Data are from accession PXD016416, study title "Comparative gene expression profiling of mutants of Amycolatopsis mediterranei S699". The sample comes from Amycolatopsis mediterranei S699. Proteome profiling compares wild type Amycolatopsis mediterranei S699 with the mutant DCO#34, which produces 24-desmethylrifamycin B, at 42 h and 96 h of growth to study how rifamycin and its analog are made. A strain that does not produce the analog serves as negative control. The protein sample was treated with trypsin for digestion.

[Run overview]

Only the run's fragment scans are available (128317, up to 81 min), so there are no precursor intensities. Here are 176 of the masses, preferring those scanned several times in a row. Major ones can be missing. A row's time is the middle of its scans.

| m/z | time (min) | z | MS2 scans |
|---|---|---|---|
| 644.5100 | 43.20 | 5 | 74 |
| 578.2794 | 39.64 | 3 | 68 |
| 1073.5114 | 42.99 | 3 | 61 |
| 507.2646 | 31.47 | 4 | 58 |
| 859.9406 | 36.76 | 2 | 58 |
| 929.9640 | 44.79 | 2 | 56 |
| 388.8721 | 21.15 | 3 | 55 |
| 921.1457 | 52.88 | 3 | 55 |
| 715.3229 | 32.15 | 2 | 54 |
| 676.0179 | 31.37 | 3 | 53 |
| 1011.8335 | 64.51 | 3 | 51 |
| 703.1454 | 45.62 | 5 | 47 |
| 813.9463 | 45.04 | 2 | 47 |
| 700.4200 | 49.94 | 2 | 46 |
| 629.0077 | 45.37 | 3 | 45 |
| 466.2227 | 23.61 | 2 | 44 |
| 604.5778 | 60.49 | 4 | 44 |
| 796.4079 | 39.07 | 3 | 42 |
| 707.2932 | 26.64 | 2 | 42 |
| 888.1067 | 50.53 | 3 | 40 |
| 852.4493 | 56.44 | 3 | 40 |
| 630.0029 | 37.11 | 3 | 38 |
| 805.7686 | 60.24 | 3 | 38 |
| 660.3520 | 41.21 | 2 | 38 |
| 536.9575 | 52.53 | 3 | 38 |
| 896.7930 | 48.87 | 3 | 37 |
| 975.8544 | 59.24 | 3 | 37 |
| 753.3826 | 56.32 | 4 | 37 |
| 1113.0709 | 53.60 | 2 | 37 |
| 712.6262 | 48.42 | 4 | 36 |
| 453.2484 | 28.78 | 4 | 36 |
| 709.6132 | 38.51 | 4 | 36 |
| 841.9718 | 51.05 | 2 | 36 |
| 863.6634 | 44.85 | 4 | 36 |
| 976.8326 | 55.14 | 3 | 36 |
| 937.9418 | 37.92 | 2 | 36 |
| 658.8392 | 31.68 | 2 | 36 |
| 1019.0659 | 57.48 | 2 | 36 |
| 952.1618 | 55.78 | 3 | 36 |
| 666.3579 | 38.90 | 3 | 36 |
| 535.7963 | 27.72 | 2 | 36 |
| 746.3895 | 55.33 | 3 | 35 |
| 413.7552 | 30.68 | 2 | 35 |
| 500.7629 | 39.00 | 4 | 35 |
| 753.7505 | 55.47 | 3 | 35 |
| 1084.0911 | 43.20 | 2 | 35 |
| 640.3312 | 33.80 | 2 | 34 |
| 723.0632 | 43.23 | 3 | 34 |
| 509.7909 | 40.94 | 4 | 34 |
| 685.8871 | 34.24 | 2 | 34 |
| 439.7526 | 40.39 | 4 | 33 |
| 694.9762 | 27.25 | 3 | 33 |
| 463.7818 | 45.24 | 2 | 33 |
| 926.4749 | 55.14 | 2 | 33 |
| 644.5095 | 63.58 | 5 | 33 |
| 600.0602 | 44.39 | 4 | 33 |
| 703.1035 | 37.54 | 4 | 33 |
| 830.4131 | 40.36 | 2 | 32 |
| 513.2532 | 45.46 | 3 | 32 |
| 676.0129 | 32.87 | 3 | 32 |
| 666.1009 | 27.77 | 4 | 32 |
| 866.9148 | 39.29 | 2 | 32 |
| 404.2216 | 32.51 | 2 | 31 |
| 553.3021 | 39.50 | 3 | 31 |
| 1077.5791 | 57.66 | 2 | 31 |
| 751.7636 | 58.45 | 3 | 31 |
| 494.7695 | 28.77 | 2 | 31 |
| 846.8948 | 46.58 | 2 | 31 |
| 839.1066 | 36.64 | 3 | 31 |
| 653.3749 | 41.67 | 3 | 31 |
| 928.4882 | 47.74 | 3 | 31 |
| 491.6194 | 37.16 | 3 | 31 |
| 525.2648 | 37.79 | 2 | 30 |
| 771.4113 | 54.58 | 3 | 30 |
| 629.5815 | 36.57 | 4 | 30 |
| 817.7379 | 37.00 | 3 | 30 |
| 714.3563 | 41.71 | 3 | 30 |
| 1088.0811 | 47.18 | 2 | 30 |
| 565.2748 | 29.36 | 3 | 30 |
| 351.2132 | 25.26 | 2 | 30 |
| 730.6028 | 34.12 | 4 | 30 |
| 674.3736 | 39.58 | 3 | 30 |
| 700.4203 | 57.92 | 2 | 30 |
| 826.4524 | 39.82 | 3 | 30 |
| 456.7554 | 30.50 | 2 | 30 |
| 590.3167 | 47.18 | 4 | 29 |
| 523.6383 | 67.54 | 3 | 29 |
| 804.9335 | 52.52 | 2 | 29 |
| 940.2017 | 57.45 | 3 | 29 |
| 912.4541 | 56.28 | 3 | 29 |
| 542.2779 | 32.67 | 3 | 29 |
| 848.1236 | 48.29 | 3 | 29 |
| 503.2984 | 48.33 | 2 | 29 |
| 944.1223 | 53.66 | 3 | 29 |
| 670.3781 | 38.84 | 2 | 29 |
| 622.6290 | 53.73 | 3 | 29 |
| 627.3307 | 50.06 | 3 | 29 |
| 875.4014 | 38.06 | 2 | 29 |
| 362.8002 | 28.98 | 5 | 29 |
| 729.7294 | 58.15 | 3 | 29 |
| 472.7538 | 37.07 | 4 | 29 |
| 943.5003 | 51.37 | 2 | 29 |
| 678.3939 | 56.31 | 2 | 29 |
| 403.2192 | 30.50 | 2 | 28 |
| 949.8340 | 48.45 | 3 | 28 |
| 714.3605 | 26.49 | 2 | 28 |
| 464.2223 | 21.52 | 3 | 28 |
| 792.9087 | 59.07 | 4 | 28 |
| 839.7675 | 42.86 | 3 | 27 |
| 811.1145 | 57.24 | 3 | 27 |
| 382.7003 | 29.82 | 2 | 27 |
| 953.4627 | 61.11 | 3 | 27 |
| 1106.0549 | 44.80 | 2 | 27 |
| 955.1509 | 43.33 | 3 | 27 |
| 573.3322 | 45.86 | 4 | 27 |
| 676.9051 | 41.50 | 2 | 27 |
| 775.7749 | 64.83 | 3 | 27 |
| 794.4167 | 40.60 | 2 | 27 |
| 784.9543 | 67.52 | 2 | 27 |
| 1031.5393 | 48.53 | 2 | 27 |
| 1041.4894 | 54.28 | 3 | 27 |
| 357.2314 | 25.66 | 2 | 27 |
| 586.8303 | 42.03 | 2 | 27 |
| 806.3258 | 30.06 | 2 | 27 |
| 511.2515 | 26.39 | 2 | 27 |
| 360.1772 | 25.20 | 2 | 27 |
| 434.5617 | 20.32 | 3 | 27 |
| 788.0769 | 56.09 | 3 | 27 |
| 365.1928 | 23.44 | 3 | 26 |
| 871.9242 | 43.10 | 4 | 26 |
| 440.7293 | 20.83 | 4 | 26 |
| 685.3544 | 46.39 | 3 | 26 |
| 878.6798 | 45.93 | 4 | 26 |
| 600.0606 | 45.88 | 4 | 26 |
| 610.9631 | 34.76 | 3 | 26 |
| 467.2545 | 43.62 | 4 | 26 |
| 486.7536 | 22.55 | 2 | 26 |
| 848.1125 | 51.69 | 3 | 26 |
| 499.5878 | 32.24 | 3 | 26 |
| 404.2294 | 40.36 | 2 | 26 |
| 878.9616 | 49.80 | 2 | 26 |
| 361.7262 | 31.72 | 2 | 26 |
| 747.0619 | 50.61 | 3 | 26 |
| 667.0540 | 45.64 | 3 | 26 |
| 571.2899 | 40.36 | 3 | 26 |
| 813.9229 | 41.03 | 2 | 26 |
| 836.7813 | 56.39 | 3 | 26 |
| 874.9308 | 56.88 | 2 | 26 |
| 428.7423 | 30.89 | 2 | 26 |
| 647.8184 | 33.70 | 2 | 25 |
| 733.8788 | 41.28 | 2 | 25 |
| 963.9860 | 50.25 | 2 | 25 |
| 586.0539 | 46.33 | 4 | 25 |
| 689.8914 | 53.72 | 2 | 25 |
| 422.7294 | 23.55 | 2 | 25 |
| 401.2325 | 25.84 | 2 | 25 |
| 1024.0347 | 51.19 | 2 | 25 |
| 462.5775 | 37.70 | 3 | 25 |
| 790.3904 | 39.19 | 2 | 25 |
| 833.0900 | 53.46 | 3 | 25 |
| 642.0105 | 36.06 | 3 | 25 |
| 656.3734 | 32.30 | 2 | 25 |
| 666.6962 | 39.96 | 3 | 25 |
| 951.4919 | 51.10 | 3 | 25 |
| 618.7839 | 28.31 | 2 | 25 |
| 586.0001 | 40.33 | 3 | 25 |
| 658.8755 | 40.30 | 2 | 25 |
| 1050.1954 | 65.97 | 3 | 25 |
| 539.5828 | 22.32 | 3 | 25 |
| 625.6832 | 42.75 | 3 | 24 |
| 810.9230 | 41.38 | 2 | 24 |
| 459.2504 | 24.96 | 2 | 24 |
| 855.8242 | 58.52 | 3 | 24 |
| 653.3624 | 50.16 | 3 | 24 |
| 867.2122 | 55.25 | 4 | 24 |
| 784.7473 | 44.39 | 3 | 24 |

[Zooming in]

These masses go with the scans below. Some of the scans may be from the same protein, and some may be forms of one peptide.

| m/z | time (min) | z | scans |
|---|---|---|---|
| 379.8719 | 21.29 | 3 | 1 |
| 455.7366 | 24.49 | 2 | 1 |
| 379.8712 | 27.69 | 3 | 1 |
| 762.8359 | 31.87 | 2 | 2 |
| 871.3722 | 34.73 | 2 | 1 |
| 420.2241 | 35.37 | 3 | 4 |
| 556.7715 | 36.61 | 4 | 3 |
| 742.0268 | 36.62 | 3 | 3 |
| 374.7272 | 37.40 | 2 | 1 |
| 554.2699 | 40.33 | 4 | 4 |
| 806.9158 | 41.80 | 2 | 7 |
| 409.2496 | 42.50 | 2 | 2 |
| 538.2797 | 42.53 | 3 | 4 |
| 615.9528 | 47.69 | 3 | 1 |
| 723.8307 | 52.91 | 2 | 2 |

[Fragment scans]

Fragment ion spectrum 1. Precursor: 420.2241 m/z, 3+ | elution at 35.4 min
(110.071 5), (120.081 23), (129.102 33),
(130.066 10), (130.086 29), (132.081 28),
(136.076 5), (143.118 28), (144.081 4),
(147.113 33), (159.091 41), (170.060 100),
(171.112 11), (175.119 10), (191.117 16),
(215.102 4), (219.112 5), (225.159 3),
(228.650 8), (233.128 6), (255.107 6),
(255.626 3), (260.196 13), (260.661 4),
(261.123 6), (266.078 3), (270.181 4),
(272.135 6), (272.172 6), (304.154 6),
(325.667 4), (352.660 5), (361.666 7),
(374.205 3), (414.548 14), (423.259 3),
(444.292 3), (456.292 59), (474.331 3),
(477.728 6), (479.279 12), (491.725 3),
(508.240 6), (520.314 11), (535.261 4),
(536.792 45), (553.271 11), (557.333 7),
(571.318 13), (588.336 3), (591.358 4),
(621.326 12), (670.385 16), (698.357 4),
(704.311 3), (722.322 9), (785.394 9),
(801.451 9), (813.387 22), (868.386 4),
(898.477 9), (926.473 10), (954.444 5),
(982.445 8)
Proposed peptide: WDRPPSPYLK (prob. 0.99)
Protein: Uncharacterized protein (RAM_07185, A0A9R0U6T3)
Peak assignments: y(9)^2 at 536.792; W immonium at 159.091; y(1)-H2O at 129.102; y(1) at 147.113; y(1)-NH3 at 130.086; precursor-NH3^3 at 414.548; y(2) at 260.196; y(8)^2 at 479.279; y(4) at 520.314; y(7) at 801.451; b(6)-NH3 at 722.322; b(8)-NH3 at 982.445; b(6)-NH3^2 at 361.666; Y immonium at 136.076; y(4)^2 at 260.661; internal-PYL at 374.205; y(3) at 423.259; b(8)-NH3^2 at 491.725
Looks chimeric with: GLVDPALR [z=2] - b(2) at 171.112; y(1) at 175.119; b(3) at 270.181; y(4) at 456.292; y(5) at 571.318; y(6) at 670.385

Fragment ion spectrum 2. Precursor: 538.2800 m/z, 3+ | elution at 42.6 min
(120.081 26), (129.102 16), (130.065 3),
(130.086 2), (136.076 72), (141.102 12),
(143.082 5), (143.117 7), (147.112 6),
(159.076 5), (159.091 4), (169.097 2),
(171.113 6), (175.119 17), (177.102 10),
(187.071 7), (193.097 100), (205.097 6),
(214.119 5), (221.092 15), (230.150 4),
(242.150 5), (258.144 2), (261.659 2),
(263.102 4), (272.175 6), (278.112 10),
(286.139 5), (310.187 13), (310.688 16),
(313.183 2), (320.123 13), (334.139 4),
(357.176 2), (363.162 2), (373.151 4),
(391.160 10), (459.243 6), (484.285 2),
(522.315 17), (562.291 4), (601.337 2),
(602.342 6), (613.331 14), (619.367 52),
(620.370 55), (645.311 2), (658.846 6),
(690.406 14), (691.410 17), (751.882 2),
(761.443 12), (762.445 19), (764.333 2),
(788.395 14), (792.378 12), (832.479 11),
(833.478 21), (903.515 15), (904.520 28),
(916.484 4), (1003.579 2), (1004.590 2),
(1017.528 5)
Proposed peptide: GYGFDAVAAAAPPLHR (prob. 0.99)
Protein: Uncharacterized protein (RAM_07185, A0A9R0U6T3)
Peak assignments: a(2) at 193.097; Y immonium at 136.076; y(5) at 619.367; F immonium at 120.081; y(1) at 175.119; y(4) at 522.315; b(2) at 221.092; y(9) at 903.515; y(6) at 690.406; y(5)^2 at 310.187; internal-GFD at 320.123; y(7) at 761.443; internal-AP-CO at 141.102; y(8) at 832.479; internal-GF-CO at 177.102; b(3) at 278.112; internal-GFDA at 391.160; internal-AV-CO at 143.117; internal-DA at 187.071; internal-AV at 171.113; y(5)-NH3 at 602.342; internal-GF at 205.097; internal-AVA at 242.150; internal-AAA at 214.119; internal-AA at 143.082; internal-DAV at 286.139; internal-DA-CO at 159.076; internal-FD at 263.102; internal-FDA at 334.139; internal-AP at 169.097; y(4)^2 at 261.659; internal-DAVA at 357.176
Looks chimeric with: VRLDEPIFADHFR [z=3] - y(3) at 459.243; b(4) at 484.285; b(5) at 613.331; y(5) at 645.311; y(6) at 792.378

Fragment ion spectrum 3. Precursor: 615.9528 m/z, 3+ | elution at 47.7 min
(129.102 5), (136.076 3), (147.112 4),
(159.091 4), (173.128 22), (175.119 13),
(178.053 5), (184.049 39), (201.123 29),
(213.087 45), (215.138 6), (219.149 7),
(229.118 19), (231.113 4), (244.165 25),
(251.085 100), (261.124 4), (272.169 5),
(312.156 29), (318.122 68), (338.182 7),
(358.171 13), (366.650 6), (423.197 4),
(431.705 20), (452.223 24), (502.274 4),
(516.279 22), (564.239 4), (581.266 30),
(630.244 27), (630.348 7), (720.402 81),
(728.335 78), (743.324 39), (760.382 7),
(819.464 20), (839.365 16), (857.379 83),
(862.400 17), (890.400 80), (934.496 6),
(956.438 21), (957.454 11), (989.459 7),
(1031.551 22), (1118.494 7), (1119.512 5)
Proposed peptide: GEGRDDLFVEFENYR (prob. 0.99)
Protein: Uncharacterized protein (RAM_07185, A0A9R0U6T3)
Peak assignments: y(6) at 857.379; b(8) at 890.400; y(5) at 728.335; b(7) at 743.324; y(4) at 581.266; b(6) at 630.244; y(3) at 452.223; y(7) at 956.438; a(8) at 862.400; y(6)-H2O at 839.365; y(1) at 175.119; y(2) at 338.182; b(9) at 989.459; b(10) at 1118.494; y(4)-NH3 at 564.239; Y immonium at 136.076

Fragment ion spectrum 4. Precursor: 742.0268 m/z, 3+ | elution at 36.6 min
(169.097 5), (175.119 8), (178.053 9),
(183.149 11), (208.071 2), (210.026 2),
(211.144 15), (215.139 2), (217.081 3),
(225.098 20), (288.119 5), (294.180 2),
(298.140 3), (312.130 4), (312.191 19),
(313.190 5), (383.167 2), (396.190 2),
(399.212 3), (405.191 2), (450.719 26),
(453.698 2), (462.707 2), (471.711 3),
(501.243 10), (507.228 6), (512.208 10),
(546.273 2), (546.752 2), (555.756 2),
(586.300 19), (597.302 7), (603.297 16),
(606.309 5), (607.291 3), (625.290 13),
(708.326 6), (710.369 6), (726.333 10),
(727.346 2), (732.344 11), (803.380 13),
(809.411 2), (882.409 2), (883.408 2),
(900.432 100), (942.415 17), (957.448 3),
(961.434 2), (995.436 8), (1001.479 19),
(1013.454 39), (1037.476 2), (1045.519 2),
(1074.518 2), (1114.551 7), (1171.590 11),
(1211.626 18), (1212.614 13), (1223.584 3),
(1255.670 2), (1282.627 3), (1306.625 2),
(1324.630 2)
Proposed peptide: SHSAELTTDAPLTPAEGFSHR (prob. 0.99)
Protein: Uncharacterized protein (RAM_07185, A0A9R0U6T3)
Peak assignments: y(8) at 900.432; b(10) at 1013.454; y(8)^2 at 450.719; b(2) at 225.098; y(9) at 1001.479; internal-PLT at 312.191; y(11) at 1211.626; b(9) at 942.415; y(5) at 603.297; internal-PL at 211.144; b(6) at 625.290; y(7) at 803.380; internal-PL-CO at 183.149; y(6) at 732.344; y(9)^2 at 501.243; b(5) at 512.208; b(7) at 726.333; b(10)-H2O at 995.436; y(1) at 175.119; y(10) at 1114.551; y(11)-H2O^2 at 597.302; b(7)-H2O at 708.326; b(10)^2 at 507.228; internal-AP at 169.097; y(11)^2 at 606.309; internal-SAE at 288.119; b(3) at 312.130; b(12) at 1223.584; b(9)^2 at 471.711; y(3) at 399.212; internal-PAE at 298.140; b(6)-H2O at 607.291; internal-TD at 217.081; b(4) at 383.167; internal-LT at 215.139; y(8)-NH3 at 883.408; b(11)-H2O^2 at 546.752; b(11)^2 at 555.756; b(8)-H2O^2 at 405.191; b(9)-H2O^2 at 462.707; internal-PLT-H2O at 294.180; y(4) at 546.273; b(13)-H2O at 1306.625; b(13) at 1324.630; y(8)-H2O at 882.409

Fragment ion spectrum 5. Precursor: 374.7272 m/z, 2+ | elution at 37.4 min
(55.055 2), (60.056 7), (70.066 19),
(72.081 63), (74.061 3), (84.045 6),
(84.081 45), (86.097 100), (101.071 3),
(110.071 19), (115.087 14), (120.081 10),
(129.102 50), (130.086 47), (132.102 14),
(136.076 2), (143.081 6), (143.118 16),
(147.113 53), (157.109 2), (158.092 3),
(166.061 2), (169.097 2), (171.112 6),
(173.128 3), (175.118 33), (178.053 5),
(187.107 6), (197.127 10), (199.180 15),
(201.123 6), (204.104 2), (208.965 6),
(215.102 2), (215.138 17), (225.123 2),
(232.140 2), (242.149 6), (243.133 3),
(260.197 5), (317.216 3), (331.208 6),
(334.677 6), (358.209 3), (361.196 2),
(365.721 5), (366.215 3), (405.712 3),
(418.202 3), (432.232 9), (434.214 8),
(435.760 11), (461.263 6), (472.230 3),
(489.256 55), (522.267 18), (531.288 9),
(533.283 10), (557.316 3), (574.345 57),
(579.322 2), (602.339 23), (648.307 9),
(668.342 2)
Proposed peptide: RGFAGLK (prob. 0.90)
Protein: Uncharacterized protein (RAM_07185, A0A9R0U6T3)
Peak assignments: L/I immonium at 86.097; a(6) at 574.345; b(5) at 489.256; y(1) at 147.113; y(1)-H2O at 129.102; y(1)-NH3 at 130.086; K-NH3 immonium at 84.081; b(6) at 602.339; F immonium at 120.081; b(4) at 432.232; a(5) at 461.263; internal-AGL at 242.149; precursor-H2O^2 at 365.721; y(2) at 260.197; b(5)-NH3 at 472.230; precursor-NH3^2 at 366.215; y(3) at 317.216; b(3) at 361.196

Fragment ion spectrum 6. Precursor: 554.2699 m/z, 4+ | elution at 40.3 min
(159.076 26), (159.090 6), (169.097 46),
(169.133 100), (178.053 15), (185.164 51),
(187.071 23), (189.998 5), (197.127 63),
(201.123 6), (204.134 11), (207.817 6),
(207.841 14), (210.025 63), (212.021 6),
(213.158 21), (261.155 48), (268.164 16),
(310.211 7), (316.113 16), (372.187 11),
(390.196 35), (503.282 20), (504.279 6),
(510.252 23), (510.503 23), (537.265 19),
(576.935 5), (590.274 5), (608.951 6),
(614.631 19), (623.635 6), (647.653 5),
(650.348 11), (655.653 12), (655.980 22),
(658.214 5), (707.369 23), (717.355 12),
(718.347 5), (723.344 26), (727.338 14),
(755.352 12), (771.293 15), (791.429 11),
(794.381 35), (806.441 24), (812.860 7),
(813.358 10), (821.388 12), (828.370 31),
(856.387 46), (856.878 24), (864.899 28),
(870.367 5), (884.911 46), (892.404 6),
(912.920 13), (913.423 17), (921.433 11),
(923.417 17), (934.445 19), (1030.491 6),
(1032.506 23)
Proposed peptide: no confident match

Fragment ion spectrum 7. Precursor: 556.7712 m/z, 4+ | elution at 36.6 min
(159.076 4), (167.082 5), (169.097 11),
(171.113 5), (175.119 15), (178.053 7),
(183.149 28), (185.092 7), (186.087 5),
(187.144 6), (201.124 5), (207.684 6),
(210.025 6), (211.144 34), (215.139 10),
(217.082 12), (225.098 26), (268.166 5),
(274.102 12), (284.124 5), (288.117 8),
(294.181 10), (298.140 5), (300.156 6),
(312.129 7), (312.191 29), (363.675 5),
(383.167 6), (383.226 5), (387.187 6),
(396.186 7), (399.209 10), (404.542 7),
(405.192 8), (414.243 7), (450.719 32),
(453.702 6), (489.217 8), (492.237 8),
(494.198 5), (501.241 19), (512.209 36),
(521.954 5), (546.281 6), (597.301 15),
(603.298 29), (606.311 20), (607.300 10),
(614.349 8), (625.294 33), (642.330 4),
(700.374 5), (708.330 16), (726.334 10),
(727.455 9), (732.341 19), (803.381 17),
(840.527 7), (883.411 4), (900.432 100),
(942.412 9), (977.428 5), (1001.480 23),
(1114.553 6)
Same neutral mass as scan 4, in a different charge state and at about the same time. The peaks in common include scan 4's y(6), y(7), y(8), y(8)^2, y(9), y(9)^2, y(10) and y(11)^2.
Proposed peptide: SHSAELTTDAPLTPAEGFSHR (prob. 0.99)
Protein: Uncharacterized protein (RAM_07185, A0A9R0U6T3)
Peak assignments: y(8) at 900.432; b(5) at 512.209; internal-PL at 211.144; b(6) at 625.294; y(8)^2 at 450.719; internal-PLT at 312.191; y(5) at 603.298; internal-PL-CO at 183.149; b(2) at 225.098; y(9) at 1001.480; y(11)^2 at 606.311; y(9)^2 at 501.241; y(6) at 732.341; y(7) at 803.381; b(7)-H2O at 708.330; y(11)-H2O^2 at 597.301; y(1) at 175.119; internal-TD at 217.082; internal-AP at 169.097; internal-LT at 215.139; y(3) at 399.209; b(7) at 726.334; internal-PLT-H2O at 294.181; b(9) at 942.412; b(8)-H2O^2 at 405.192; internal-SAE at 288.117; y(9)-H2O^2 at 492.237; b(3) at 312.129; y(11)^3 at 404.542; internal-LT-CO at 187.144; b(4) at 383.167; y(4) at 546.281; y(10) at 1114.553; b(7)^2 at 363.675; b(5)-H2O at 494.198; internal-PAE at 298.140; internal-DAP at 284.124; internal-APLT at 383.226; internal-SA at 159.076; y(8)-NH3 at 883.411

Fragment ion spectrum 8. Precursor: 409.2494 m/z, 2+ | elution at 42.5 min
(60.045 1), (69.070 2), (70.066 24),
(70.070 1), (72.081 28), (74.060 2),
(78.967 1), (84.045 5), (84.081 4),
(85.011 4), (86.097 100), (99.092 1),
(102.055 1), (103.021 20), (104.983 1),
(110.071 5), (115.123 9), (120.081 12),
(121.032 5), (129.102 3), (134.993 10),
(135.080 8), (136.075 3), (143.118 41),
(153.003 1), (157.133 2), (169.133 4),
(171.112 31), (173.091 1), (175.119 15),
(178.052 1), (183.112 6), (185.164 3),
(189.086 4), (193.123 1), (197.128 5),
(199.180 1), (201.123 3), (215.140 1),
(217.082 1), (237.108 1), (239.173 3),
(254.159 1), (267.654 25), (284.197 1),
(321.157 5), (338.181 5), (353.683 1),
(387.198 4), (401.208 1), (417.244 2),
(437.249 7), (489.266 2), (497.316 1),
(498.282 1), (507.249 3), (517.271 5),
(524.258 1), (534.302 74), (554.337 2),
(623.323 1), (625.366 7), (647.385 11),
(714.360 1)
Proposed peptide: AVIPVYR (prob. 0.99)
Protein: Uncharacterized protein (RAM_07185, A0A9R0U6T3)
Peak assignments: L/I immonium at 86.097; y(4) at 534.302; a(2) at 143.118; b(2) at 171.112; V immonium at 72.081; y(4)^2 at 267.654; P immonium at 70.066; y(1) at 175.119; y(5) at 647.385; y(3) at 437.249; b(6)-H2O at 625.366; y(2)-NH3 at 321.157; y(4)-NH3 at 517.271; y(2) at 338.181; internal-PV at 197.128; internal-PV-CO at 169.133; Y immonium at 136.075; b(3) at 284.197

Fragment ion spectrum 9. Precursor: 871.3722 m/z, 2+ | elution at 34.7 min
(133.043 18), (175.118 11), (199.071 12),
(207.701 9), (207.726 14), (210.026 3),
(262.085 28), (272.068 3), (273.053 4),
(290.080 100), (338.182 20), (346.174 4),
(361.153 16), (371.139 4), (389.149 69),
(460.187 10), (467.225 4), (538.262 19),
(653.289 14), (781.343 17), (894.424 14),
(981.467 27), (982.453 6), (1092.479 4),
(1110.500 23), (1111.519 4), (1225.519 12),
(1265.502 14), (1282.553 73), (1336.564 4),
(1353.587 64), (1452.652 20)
Proposed peptide: C(cam)EVAGDESLQDAEYR (prob. 0.99)
Protein: Uncharacterized protein (RAM_07185, A0A9R0U6T3)
Peak assignments: b(2) at 290.080; y(11) at 1282.553; b(3) at 389.149; y(12) at 1353.587; a(2) at 262.085; y(8) at 981.467; y(9) at 1110.500; y(13) at 1452.652; y(2) at 338.182; y(4) at 538.262; a(1) at 133.043; y(6) at 781.343; a(3) at 361.153; y(7) at 894.424; y(5) at 653.289; y(10) at 1225.519; y(1) at 175.118; b(4) at 460.187; b(3)-H2O at 371.139; y(12)-NH3 at 1336.564; y(9)-H2O at 1092.479; y(3) at 467.225; b(2)-H2O at 272.068

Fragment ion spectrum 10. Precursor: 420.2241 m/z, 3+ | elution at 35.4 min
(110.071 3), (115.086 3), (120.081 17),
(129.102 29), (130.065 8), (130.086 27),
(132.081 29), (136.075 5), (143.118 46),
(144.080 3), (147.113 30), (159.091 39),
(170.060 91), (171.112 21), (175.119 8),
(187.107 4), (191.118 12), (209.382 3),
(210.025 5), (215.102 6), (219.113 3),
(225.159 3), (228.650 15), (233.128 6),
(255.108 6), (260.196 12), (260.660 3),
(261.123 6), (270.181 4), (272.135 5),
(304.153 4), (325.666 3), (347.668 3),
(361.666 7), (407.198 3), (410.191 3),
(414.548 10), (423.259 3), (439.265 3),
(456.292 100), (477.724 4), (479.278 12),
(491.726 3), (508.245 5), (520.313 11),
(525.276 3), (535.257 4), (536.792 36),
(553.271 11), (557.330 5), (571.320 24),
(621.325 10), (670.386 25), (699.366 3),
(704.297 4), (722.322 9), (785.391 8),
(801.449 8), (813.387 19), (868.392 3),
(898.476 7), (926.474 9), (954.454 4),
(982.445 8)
Same precursor as scan 1 and at about the same time. Recurring here: scan 1's y(1), y(2), y(3), y(4), y(4)^2, y(7), y(8)^2 and y(9)^2.
Proposed peptide: WDRPPSPYLK (prob. 0.99)
Protein: Uncharacterized protein (RAM_07185, A0A9R0U6T3)
Peak assignments: W immonium at 159.091; y(9)^2 at 536.792; y(1) at 147.113; y(1)-H2O at 129.102; y(1)-NH3 at 130.086; y(2) at 260.196; y(8)^2 at 479.278; y(4) at 520.313; precursor-NH3^3 at 414.548; b(6)-NH3 at 722.322; b(8)-NH3 at 982.445; y(7) at 801.449; b(6)-NH3^2 at 361.666; Y immonium at 136.075; y(4)^2 at 260.660; b(8)-NH3^2 at 491.726; y(3) at 423.259; b(7)-NH3^2 at 410.191
Looks chimeric with: GLVDPALR [z=2] - b(2) at 171.112; y(1) at 175.119; b(3) at 270.181; y(4) at 456.292; y(5) at 571.320; y(6) at 670.386

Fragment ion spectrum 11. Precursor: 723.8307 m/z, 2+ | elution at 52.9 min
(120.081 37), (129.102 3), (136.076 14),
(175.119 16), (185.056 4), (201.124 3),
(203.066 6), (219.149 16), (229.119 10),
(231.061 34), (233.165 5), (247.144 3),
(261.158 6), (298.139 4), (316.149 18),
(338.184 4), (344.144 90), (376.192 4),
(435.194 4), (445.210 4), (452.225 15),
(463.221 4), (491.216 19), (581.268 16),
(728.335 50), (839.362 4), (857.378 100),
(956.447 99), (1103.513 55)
Relative to scan 3, the neutral mass is about 399.19 Da lighter. The peaks in common include that scan's y(1), y(2), y(3), y(4), y(5), y(6) and y(7). Shifted by that mass: that scan's b(6) to 231.061 (b(2) here), b(7) to 344.144 (b(3) here), b(8) to 491.216 (b(4) here).
Proposed peptide: DDLFVEFENYR (prob. 0.99)
Protein: Uncharacterized protein (RAM_07185, A0A9R0U6T3)
Peak assignments: y(6) at 857.378; y(7) at 956.447; b(3) at 344.144; y(8) at 1103.513; y(5) at 728.335; F immonium at 120.081; b(2) at 231.061; b(4) at 491.216; a(3) at 316.149; y(1) at 175.119; internal-FV-CO at 219.149; y(4) at 581.268; y(3) at 452.225; Y immonium at 136.076; internal-DL at 229.119; a(2) at 203.066; internal-LF at 261.158; internal-LF-CO at 233.165; y(6)-H2O at 839.362; y(3)-NH3 at 435.194; y(2) at 338.184; a(4) at 463.221; internal-FV at 247.144; internal-DL-CO at 201.124

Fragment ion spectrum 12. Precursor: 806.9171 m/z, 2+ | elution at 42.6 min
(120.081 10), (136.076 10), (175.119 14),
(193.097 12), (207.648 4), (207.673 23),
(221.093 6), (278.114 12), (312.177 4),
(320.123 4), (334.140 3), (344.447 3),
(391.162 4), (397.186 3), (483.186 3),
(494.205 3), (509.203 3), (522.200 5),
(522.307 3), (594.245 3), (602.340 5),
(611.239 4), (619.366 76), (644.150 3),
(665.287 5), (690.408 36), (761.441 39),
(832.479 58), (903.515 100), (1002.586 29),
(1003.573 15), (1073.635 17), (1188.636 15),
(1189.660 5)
Same neutral mass as scan 2, in a different charge state and at about the same time. The peaks in common include scan 2's b(3), y(1), y(4), y(5), y(6), y(7), y(8) and y(9).
Proposed peptide: GYGFDAVAAAAPPLHR (prob. 0.99)
Protein: Uncharacterized protein (RAM_07185, A0A9R0U6T3)
Peak assignments: y(9) at 903.515; y(5) at 619.366; y(8) at 832.479; y(7) at 761.441; y(6) at 690.408; y(10) at 1002.586; y(11) at 1073.635; y(12) at 1188.636; y(1) at 175.119; b(3) at 278.114; a(2) at 193.097; F immonium at 120.081; Y immonium at 136.076; b(2) at 221.093; b(5)-H2O at 522.200; y(5)-NH3 at 602.340; internal-GFDA at 391.162; y(2) at 312.177; b(6) at 611.239; internal-GFD at 320.123; y(4) at 522.307; internal-YGFD at 483.186; internal-FDA at 334.140

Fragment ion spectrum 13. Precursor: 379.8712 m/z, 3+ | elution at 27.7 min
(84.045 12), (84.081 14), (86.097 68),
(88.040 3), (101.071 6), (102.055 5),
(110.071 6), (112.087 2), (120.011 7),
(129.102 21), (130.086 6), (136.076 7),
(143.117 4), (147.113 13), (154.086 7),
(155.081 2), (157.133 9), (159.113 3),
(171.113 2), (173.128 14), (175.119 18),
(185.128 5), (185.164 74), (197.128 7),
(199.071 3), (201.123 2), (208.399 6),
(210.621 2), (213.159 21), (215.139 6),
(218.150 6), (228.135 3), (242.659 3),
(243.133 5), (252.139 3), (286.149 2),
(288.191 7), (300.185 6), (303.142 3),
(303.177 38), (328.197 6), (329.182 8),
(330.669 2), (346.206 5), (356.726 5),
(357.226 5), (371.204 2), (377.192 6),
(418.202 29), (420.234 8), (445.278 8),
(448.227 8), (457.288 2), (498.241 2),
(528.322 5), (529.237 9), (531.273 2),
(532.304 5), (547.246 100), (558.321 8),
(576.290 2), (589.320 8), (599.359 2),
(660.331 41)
Proposed peptide: YRGATGSVQAK (prob. 0.90)
Protein: Uncharacterized protein (RAM_07185, A0A9R0U6T3)
Peak assignments: y(1)-H2O at 129.102; K-NH3 immonium at 84.081; y(1) at 147.113; Q-NH3 immonium at 84.045; b(4) at 448.227; y(4) at 445.278; a(4) at 420.234; y(6) at 589.320; y(3)-NH3 at 329.182; Y immonium at 136.076; b(3) at 377.192; y(3)-H2O at 328.197; Q immonium at 101.071; y(1)-NH3 at 130.086; y(2) at 218.150; y(5) at 532.304; y(3) at 346.206; b(2)-NH3 at 303.142; y(2)-NH3 at 201.123; R-NH3 immonium at 112.087; b(5)-H2O at 531.273

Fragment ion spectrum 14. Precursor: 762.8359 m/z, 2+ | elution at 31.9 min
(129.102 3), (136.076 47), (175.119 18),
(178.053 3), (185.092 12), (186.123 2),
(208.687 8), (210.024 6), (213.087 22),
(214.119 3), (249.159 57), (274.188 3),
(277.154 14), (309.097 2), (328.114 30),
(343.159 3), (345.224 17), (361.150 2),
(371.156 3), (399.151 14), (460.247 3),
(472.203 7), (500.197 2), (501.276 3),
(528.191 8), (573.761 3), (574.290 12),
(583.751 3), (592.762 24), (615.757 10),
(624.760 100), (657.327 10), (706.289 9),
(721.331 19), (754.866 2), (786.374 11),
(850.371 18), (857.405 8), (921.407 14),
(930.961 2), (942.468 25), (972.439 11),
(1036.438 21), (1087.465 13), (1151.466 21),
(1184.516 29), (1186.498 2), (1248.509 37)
Proposed peptide: LYPDDAEM(ox)NDAVR (prob. 0.99)
Protein: Uncharacterized protein (RAM_07185, A0A9R0U6T3)
Peak assignments: y(11)^2 at 624.760; a(2) at 249.159; Y immonium at 136.076; y(11) at 1248.509; internal-PDD at 328.114; y(11)-CH4SO at 1184.516; y(11)-CH4SO^2 at 592.762; internal-PD at 213.087; y(9) at 1036.438; y(10) at 1151.466; y(6) at 721.331; y(7) at 850.371; y(1) at 175.119; y(3) at 345.224; internal-PDDA at 399.151; y(8) at 921.407; b(2) at 277.154; y(10)-CH4SO at 1087.465; y(5) at 574.290; internal-PD-CO at 185.092; y(7)-CH4SO at 786.374; y(9)-CH4SO at 972.439; y(11)-H2O^2 at 615.757; y(6)-CH4SO at 657.327; y(12)^2 at 706.289; internal-PDDAE at 528.191; y(8)-CH4SO at 857.405; y(4) at 460.247; y(2) at 274.188

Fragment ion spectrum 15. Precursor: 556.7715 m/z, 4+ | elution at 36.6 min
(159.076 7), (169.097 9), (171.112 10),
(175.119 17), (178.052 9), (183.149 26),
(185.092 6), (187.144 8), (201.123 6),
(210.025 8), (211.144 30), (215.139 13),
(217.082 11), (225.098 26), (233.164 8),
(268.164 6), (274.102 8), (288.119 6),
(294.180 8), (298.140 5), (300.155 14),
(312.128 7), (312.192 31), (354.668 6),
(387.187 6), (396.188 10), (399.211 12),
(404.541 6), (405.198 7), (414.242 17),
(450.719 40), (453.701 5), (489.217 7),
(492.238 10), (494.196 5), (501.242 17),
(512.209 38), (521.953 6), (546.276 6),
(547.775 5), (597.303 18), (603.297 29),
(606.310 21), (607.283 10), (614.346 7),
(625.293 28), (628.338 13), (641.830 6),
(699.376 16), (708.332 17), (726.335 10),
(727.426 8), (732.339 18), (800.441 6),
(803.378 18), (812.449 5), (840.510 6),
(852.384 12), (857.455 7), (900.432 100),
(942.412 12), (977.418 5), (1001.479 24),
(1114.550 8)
Same precursor as scan 7 and at about the same time. The peaks in common include that scan's y(7), y(8), y(8)^2, y(9), y(9)^2, y(10), y(11)^2 and y(11)^3.
Proposed peptide: SHSAELTTDAPLTPAEGFSHR (prob. 0.99)
Protein: Uncharacterized protein (RAM_07185, A0A9R0U6T3)
Peak assignments: y(8) at 900.432; y(8)^2 at 450.719; b(5) at 512.209; internal-PLT at 312.192; internal-PL at 211.144; y(5) at 603.297; b(6) at 625.293; b(2) at 225.098; internal-PL-CO at 183.149; y(9) at 1001.479; y(11)^2 at 606.310; y(7) at 803.378; y(6) at 732.339; y(11)-H2O^2 at 597.303; b(7)-H2O at 708.332; y(9)^2 at 501.242; y(1) at 175.119; internal-LT at 215.139; y(3) at 399.211; b(9) at 942.412; internal-TD at 217.082; b(7) at 726.335; b(6)-H2O at 607.283; y(9)-H2O^2 at 492.238; internal-AP at 169.097; internal-PLT-H2O at 294.180; y(10) at 1114.550; internal-LT-CO at 187.144; b(8)-H2O^2 at 405.198; b(3) at 312.128; internal-SA at 159.076; internal-SAE at 288.119; b(7)-H2O^2 at 354.668; y(11)^3 at 404.541; y(4) at 546.276; y(12)^2 at 641.830; b(5)-H2O at 494.196; internal-PAE at 298.140

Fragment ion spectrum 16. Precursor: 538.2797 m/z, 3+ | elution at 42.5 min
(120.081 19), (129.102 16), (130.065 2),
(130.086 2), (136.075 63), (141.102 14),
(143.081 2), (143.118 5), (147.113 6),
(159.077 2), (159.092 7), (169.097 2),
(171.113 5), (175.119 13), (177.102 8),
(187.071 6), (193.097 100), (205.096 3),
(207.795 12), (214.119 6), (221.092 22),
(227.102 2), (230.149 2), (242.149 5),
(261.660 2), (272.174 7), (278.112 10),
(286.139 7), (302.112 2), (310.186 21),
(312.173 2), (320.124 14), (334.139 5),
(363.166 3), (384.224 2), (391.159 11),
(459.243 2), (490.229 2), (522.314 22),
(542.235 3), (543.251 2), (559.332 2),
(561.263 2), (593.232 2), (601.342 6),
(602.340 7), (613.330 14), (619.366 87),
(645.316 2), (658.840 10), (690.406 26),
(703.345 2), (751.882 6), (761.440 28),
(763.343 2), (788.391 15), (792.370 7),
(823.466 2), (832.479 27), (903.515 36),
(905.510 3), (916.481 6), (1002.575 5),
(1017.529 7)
The same precursor as scan 2 and at about the same time. Shared peaks include scan 2's y(4), y(4)^2, y(5), y(5)^2, y(6), y(7), y(8) and y(9).
Proposed peptide: GYGFDAVAAAAPPLHR (prob. 0.99)
Protein: Uncharacterized protein (RAM_07185, A0A9R0U6T3)
Peak assignments: a(2) at 193.097; y(5) at 619.366; Y immonium at 136.075; y(9) at 903.515; y(7) at 761.440; y(8) at 832.479; y(6) at 690.406; y(4) at 522.314; b(2) at 221.092; y(5)^2 at 310.186; F immonium at 120.081; internal-GFD at 320.124; internal-AP-CO at 141.102; y(1) at 175.119; internal-GFDA at 391.159; b(3) at 278.112; internal-GF-CO at 177.102; y(5)-NH3 at 602.340; internal-DAV at 286.139; internal-AAA at 214.119; internal-DA at 187.071; y(10) at 1002.575; internal-AV-CO at 143.118; internal-FDA at 334.139; internal-AV at 171.113; internal-AVA at 242.149; internal-GF at 205.096; internal-AP at 169.097; internal-AA at 143.081; y(2) at 312.173; internal-DA-CO at 159.077; y(4)^2 at 261.660; b(8)-H2O at 763.343; b(6)-H2O at 593.232

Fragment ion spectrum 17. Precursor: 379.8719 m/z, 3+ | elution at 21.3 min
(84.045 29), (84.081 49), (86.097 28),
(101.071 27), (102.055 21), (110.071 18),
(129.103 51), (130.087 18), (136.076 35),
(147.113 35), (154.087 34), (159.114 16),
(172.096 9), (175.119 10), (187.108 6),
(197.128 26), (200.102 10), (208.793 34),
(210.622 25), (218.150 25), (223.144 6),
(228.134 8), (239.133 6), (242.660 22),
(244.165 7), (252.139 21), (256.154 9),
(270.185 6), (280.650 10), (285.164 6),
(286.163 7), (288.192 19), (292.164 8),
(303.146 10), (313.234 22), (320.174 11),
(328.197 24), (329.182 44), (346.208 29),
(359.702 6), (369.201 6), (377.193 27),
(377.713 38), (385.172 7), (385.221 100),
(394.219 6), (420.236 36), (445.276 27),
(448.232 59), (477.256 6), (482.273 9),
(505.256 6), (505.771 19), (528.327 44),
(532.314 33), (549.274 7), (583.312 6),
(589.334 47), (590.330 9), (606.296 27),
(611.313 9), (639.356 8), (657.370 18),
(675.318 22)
Same precursor as scan 13, but 6 min earlier. Recurring here: scan 13's b(3), b(4), y(1), y(2), y(3), y(4), y(5) and y(6).
Proposed peptide: YRGATGSVQAK (prob. 0.99)
Protein: Uncharacterized protein (RAM_07185, A0A9R0U6T3)
Peak assignments: b(4) at 448.232; y(1)-H2O at 129.103; K-NH3 immonium at 84.081; y(6) at 589.334; y(3)-NH3 at 329.182; a(4) at 420.236; y(1) at 147.113; Y immonium at 136.076; y(5) at 532.314; Q-NH3 immonium at 84.045; y(3) at 346.208; b(3) at 377.193; Q immonium at 101.071; b(6) at 606.296; y(4) at 445.276; y(2) at 218.150; y(3)-H2O at 328.197; b(7)-H2O at 675.318; y(1)-NH3 at 130.087; b(2) at 320.174; b(2)-NH3 at 303.146; y(6)-H2O^2 at 286.163; b(5) at 549.274; y(4)^2 at 223.144
Looks chimeric with: LRDPEQRPK [z=3] - y(2) at 244.165; b(3) at 385.221; b(4) at 482.273; y(4) at 528.327; b(5) at 611.313; y(5) at 657.370

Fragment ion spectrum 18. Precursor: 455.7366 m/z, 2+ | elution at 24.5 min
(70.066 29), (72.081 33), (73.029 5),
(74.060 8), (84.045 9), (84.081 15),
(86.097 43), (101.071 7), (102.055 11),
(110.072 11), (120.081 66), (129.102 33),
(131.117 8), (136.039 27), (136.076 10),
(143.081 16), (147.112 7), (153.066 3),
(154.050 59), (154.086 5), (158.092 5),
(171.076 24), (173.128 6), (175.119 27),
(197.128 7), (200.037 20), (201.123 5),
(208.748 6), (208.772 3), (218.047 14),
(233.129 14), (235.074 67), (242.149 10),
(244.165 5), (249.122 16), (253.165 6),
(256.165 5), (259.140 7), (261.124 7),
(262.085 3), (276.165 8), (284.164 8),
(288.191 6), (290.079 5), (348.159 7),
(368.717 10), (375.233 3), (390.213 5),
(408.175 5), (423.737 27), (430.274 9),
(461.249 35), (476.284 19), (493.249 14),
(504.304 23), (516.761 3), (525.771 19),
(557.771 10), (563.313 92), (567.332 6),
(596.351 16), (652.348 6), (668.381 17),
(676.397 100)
Proposed peptide: SM(ox)ISTVTR (prob. 0.99)
Protein: Uncharacterized protein (RAM_07185, A0A9R0U6T3)
Peak assignments: y(6) at 676.397; y(5) at 563.313; b(2) at 235.074; L/I immonium at 86.097; V immonium at 72.081; y(1) at 175.119; precursor-CH4SO^2 at 423.737; b(2)-CH4SO at 171.076; y(4) at 476.284; T immonium at 74.060; y(2) at 276.165; y(2)-NH3 at 259.140; b(3) at 348.159; y(1)-NH3 at 158.092; y(3) at 375.233

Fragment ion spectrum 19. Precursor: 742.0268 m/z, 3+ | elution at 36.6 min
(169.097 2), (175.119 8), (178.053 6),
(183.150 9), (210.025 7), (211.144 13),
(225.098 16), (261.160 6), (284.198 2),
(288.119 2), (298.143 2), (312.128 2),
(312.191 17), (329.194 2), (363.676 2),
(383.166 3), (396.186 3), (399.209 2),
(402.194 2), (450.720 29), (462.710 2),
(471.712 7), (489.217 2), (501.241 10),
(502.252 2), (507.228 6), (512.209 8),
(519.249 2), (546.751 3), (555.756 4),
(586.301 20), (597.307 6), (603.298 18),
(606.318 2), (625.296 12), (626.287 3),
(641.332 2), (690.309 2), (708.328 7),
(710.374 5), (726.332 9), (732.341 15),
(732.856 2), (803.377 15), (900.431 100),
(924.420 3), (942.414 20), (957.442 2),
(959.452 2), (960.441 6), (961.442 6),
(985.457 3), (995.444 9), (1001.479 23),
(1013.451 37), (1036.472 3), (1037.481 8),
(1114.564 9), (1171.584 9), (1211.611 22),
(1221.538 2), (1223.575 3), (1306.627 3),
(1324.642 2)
The same precursor as scan 4 and at about the same time. The peaks in common include scan 4's y(7), y(8), y(8)^2, y(9), y(9)^2, y(10), y(11) and y(11)^2.
Proposed peptide: SHSAELTTDAPLTPAEGFSHR (prob. 0.99)
Protein: Uncharacterized protein (RAM_07185, A0A9R0U6T3)
Peak assignments: y(8) at 900.431; b(10) at 1013.451; y(8)^2 at 450.720; y(9) at 1001.479; y(11) at 1211.611; b(9) at 942.414; y(5) at 603.298; internal-PLT at 312.191; b(2) at 225.098; y(6) at 732.341; y(7) at 803.377; internal-PL at 211.144; b(6) at 625.296; y(9)^2 at 501.241; b(7) at 726.332; y(10) at 1114.564; internal-PL-CO at 183.150; b(10)-H2O at 995.444; b(5) at 512.209; y(1) at 175.119; b(9)^2 at 471.712; b(7)-H2O at 708.328; b(10)^2 at 507.228; y(11)-H2O^2 at 597.307; b(11)^2 at 555.756; b(12) at 1223.575; b(11)-H2O^2 at 546.751; b(4) at 383.166; b(13)-H2O at 1306.627; a(10) at 985.457; b(9)-H2O^2 at 462.710; b(13) at 1324.642; y(7)^2 at 402.194; b(7)^2 at 363.676; y(3) at 399.209; internal-AP at 169.097; internal-SAE at 288.119; b(3) at 312.128; y(11)^2 at 606.318

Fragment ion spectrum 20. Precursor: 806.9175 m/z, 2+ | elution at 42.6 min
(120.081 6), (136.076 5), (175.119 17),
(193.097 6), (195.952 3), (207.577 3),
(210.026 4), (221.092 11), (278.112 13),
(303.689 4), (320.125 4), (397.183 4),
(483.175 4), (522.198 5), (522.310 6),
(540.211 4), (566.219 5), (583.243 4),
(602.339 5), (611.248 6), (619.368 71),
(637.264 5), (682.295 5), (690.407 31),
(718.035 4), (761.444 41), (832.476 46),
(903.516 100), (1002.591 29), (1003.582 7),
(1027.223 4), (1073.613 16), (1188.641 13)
Same precursor as scan 12 and at about the same time. Shared peaks include that scan's y(5), y(6), y(7), y(8), y(9), y(10), y(11) and y(12).
Proposed peptide: GYGFDAVAAAAPPLHR (prob. 0.99)
Protein: Uncharacterized protein (RAM_07185, A0A9R0U6T3)
Peak assignments: y(9) at 903.516; y(5) at 619.368; y(8) at 832.476; y(7) at 761.444; y(6) at 690.407; y(10) at 1002.591; y(1) at 175.119; y(11) at 1073.613; b(3) at 278.112; y(12) at 1188.641; b(2) at 221.092; F immonium at 120.081; b(6) at 611.248; a(2) at 193.097; y(4) at 522.310; Y immonium at 136.076; y(5)-NH3 at 602.339; b(5)-H2O at 522.198; internal-GFD at 320.125; b(5) at 540.211

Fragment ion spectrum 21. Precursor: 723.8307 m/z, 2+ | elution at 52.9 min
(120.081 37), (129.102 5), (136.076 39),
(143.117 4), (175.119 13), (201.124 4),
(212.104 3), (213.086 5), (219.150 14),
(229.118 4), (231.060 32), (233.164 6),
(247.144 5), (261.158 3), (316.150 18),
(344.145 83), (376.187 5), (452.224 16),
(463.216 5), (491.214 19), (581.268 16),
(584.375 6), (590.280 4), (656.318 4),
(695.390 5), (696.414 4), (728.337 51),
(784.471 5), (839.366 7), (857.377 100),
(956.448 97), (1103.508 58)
The same precursor as scan 11 and at about the same time. The peaks in common include scan 11's b(4), y(1), y(3), y(4), y(5), y(6), y(7) and y(8).
Proposed peptide: DDLFVEFENYR (prob. 0.99)
Protein: Uncharacterized protein (RAM_07185, A0A9R0U6T3)
Peak assignments: y(6) at 857.377; y(7) at 956.448; b(3) at 344.145; y(8) at 1103.508; y(5) at 728.337; Y immonium at 136.076; F immonium at 120.081; b(2) at 231.060; b(4) at 491.214; a(3) at 316.150; y(4) at 581.268; y(3) at 452.224; internal-FV-CO at 219.150; y(1) at 175.119; y(6)-H2O at 839.366; internal-LF-CO at 233.164; internal-FV at 247.144; internal-DLF at 376.187; a(4) at 463.216; internal-DL-CO at 201.124; b(5) at 590.280; internal-DL at 229.118; internal-LF at 261.158

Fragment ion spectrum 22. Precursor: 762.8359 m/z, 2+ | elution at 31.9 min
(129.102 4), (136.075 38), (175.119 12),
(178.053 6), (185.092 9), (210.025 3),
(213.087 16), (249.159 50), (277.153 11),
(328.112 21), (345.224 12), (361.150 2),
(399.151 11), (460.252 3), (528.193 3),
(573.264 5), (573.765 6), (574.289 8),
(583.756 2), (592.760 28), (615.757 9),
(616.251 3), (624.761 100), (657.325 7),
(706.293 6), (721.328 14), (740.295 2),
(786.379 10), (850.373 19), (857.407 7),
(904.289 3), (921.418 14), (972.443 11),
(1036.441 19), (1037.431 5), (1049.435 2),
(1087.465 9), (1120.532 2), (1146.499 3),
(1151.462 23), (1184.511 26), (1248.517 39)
Same precursor as scan 14 and at about the same time. The peaks in common include scan 14's y(5), y(6), y(7), y(9), y(10), y(11), y(11)^2 and y(12)^2.
Proposed peptide: LYPDDAEM(ox)NDAVR (prob. 0.99)
Protein: Uncharacterized protein (RAM_07185, A0A9R0U6T3)
Peak assignments: y(11)^2 at 624.761; a(2) at 249.159; y(11) at 1248.517; Y immonium at 136.075; y(11)-CH4SO^2 at 592.760; y(11)-CH4SO at 1184.511; y(10) at 1151.462; internal-PDD at 328.112; y(9) at 1036.441; y(7) at 850.373; internal-PD at 213.087; y(6) at 721.328; y(1) at 175.119; y(3) at 345.224; y(9)-CH4SO at 972.443; b(2) at 277.153; internal-PDDA at 399.151; y(10)-CH4SO at 1087.465; internal-PD-CO at 185.092; y(11)-H2O^2 at 615.757; y(5) at 574.289; y(8)-CH4SO at 857.407; y(12)^2 at 706.293; internal-PDDAE at 528.193; y(11)-NH3^2 at 616.251; y(4) at 460.252

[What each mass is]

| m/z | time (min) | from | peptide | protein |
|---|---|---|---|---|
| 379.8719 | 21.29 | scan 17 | YRGATGSVQAK | Uncharacterized protein (A0A9R0U6T3) |
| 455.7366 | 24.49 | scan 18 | SM(ox)ISTVTR | Uncharacterized protein (A0A9R0U6T3) |
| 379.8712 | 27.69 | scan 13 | YRGATGSVQAK | Uncharacterized protein (A0A9R0U6T3) |
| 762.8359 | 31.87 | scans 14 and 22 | LYPDDAEM(ox)NDAVR | Uncharacterized protein (A0A9R0U6T3) |
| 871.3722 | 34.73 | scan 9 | C(cam)EVAGDESLQDAEYR | Uncharacterized protein (A0A9R0U6T3) |
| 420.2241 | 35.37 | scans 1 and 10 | WDRPPSPYLK | Uncharacterized protein (A0A9R0U6T3) |
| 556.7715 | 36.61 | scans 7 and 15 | SHSAELTTDAPLTPAEGFSHR | Uncharacterized protein (A0A9R0U6T3) |
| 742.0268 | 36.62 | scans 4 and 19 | SHSAELTTDAPLTPAEGFSHR | Uncharacterized protein (A0A9R0U6T3) |
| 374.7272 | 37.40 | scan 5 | RGFAGLK | Uncharacterized protein (A0A9R0U6T3) |
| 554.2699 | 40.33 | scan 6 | unlabelled | - |
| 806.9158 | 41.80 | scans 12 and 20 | GYGFDAVAAAAPPLHR | Uncharacterized protein (A0A9R0U6T3) |
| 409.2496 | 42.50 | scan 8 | AVIPVYR | Uncharacterized protein (A0A9R0U6T3) |
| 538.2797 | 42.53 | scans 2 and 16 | GYGFDAVAAAAPPLHR | Uncharacterized protein (A0A9R0U6T3) |
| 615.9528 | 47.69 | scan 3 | GEGRDDLFVEFENYR | Uncharacterized protein (A0A9R0U6T3) |
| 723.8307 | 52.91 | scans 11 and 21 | DDLFVEFENYR | Uncharacterized protein (A0A9R0U6T3) |

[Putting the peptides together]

- Scans 1, 2, 3, 4, 5, 7, 8, 9, 10, 11, 12, 13, 14, 15, 16, 17, 18, 19, 20, 21 and 22: 11 peptides of Uncharacterized protein (RAM_07185, A0A9R0U6T3). These scans cover residues 67-138, 150-159 and 162-202 of its 251 residues.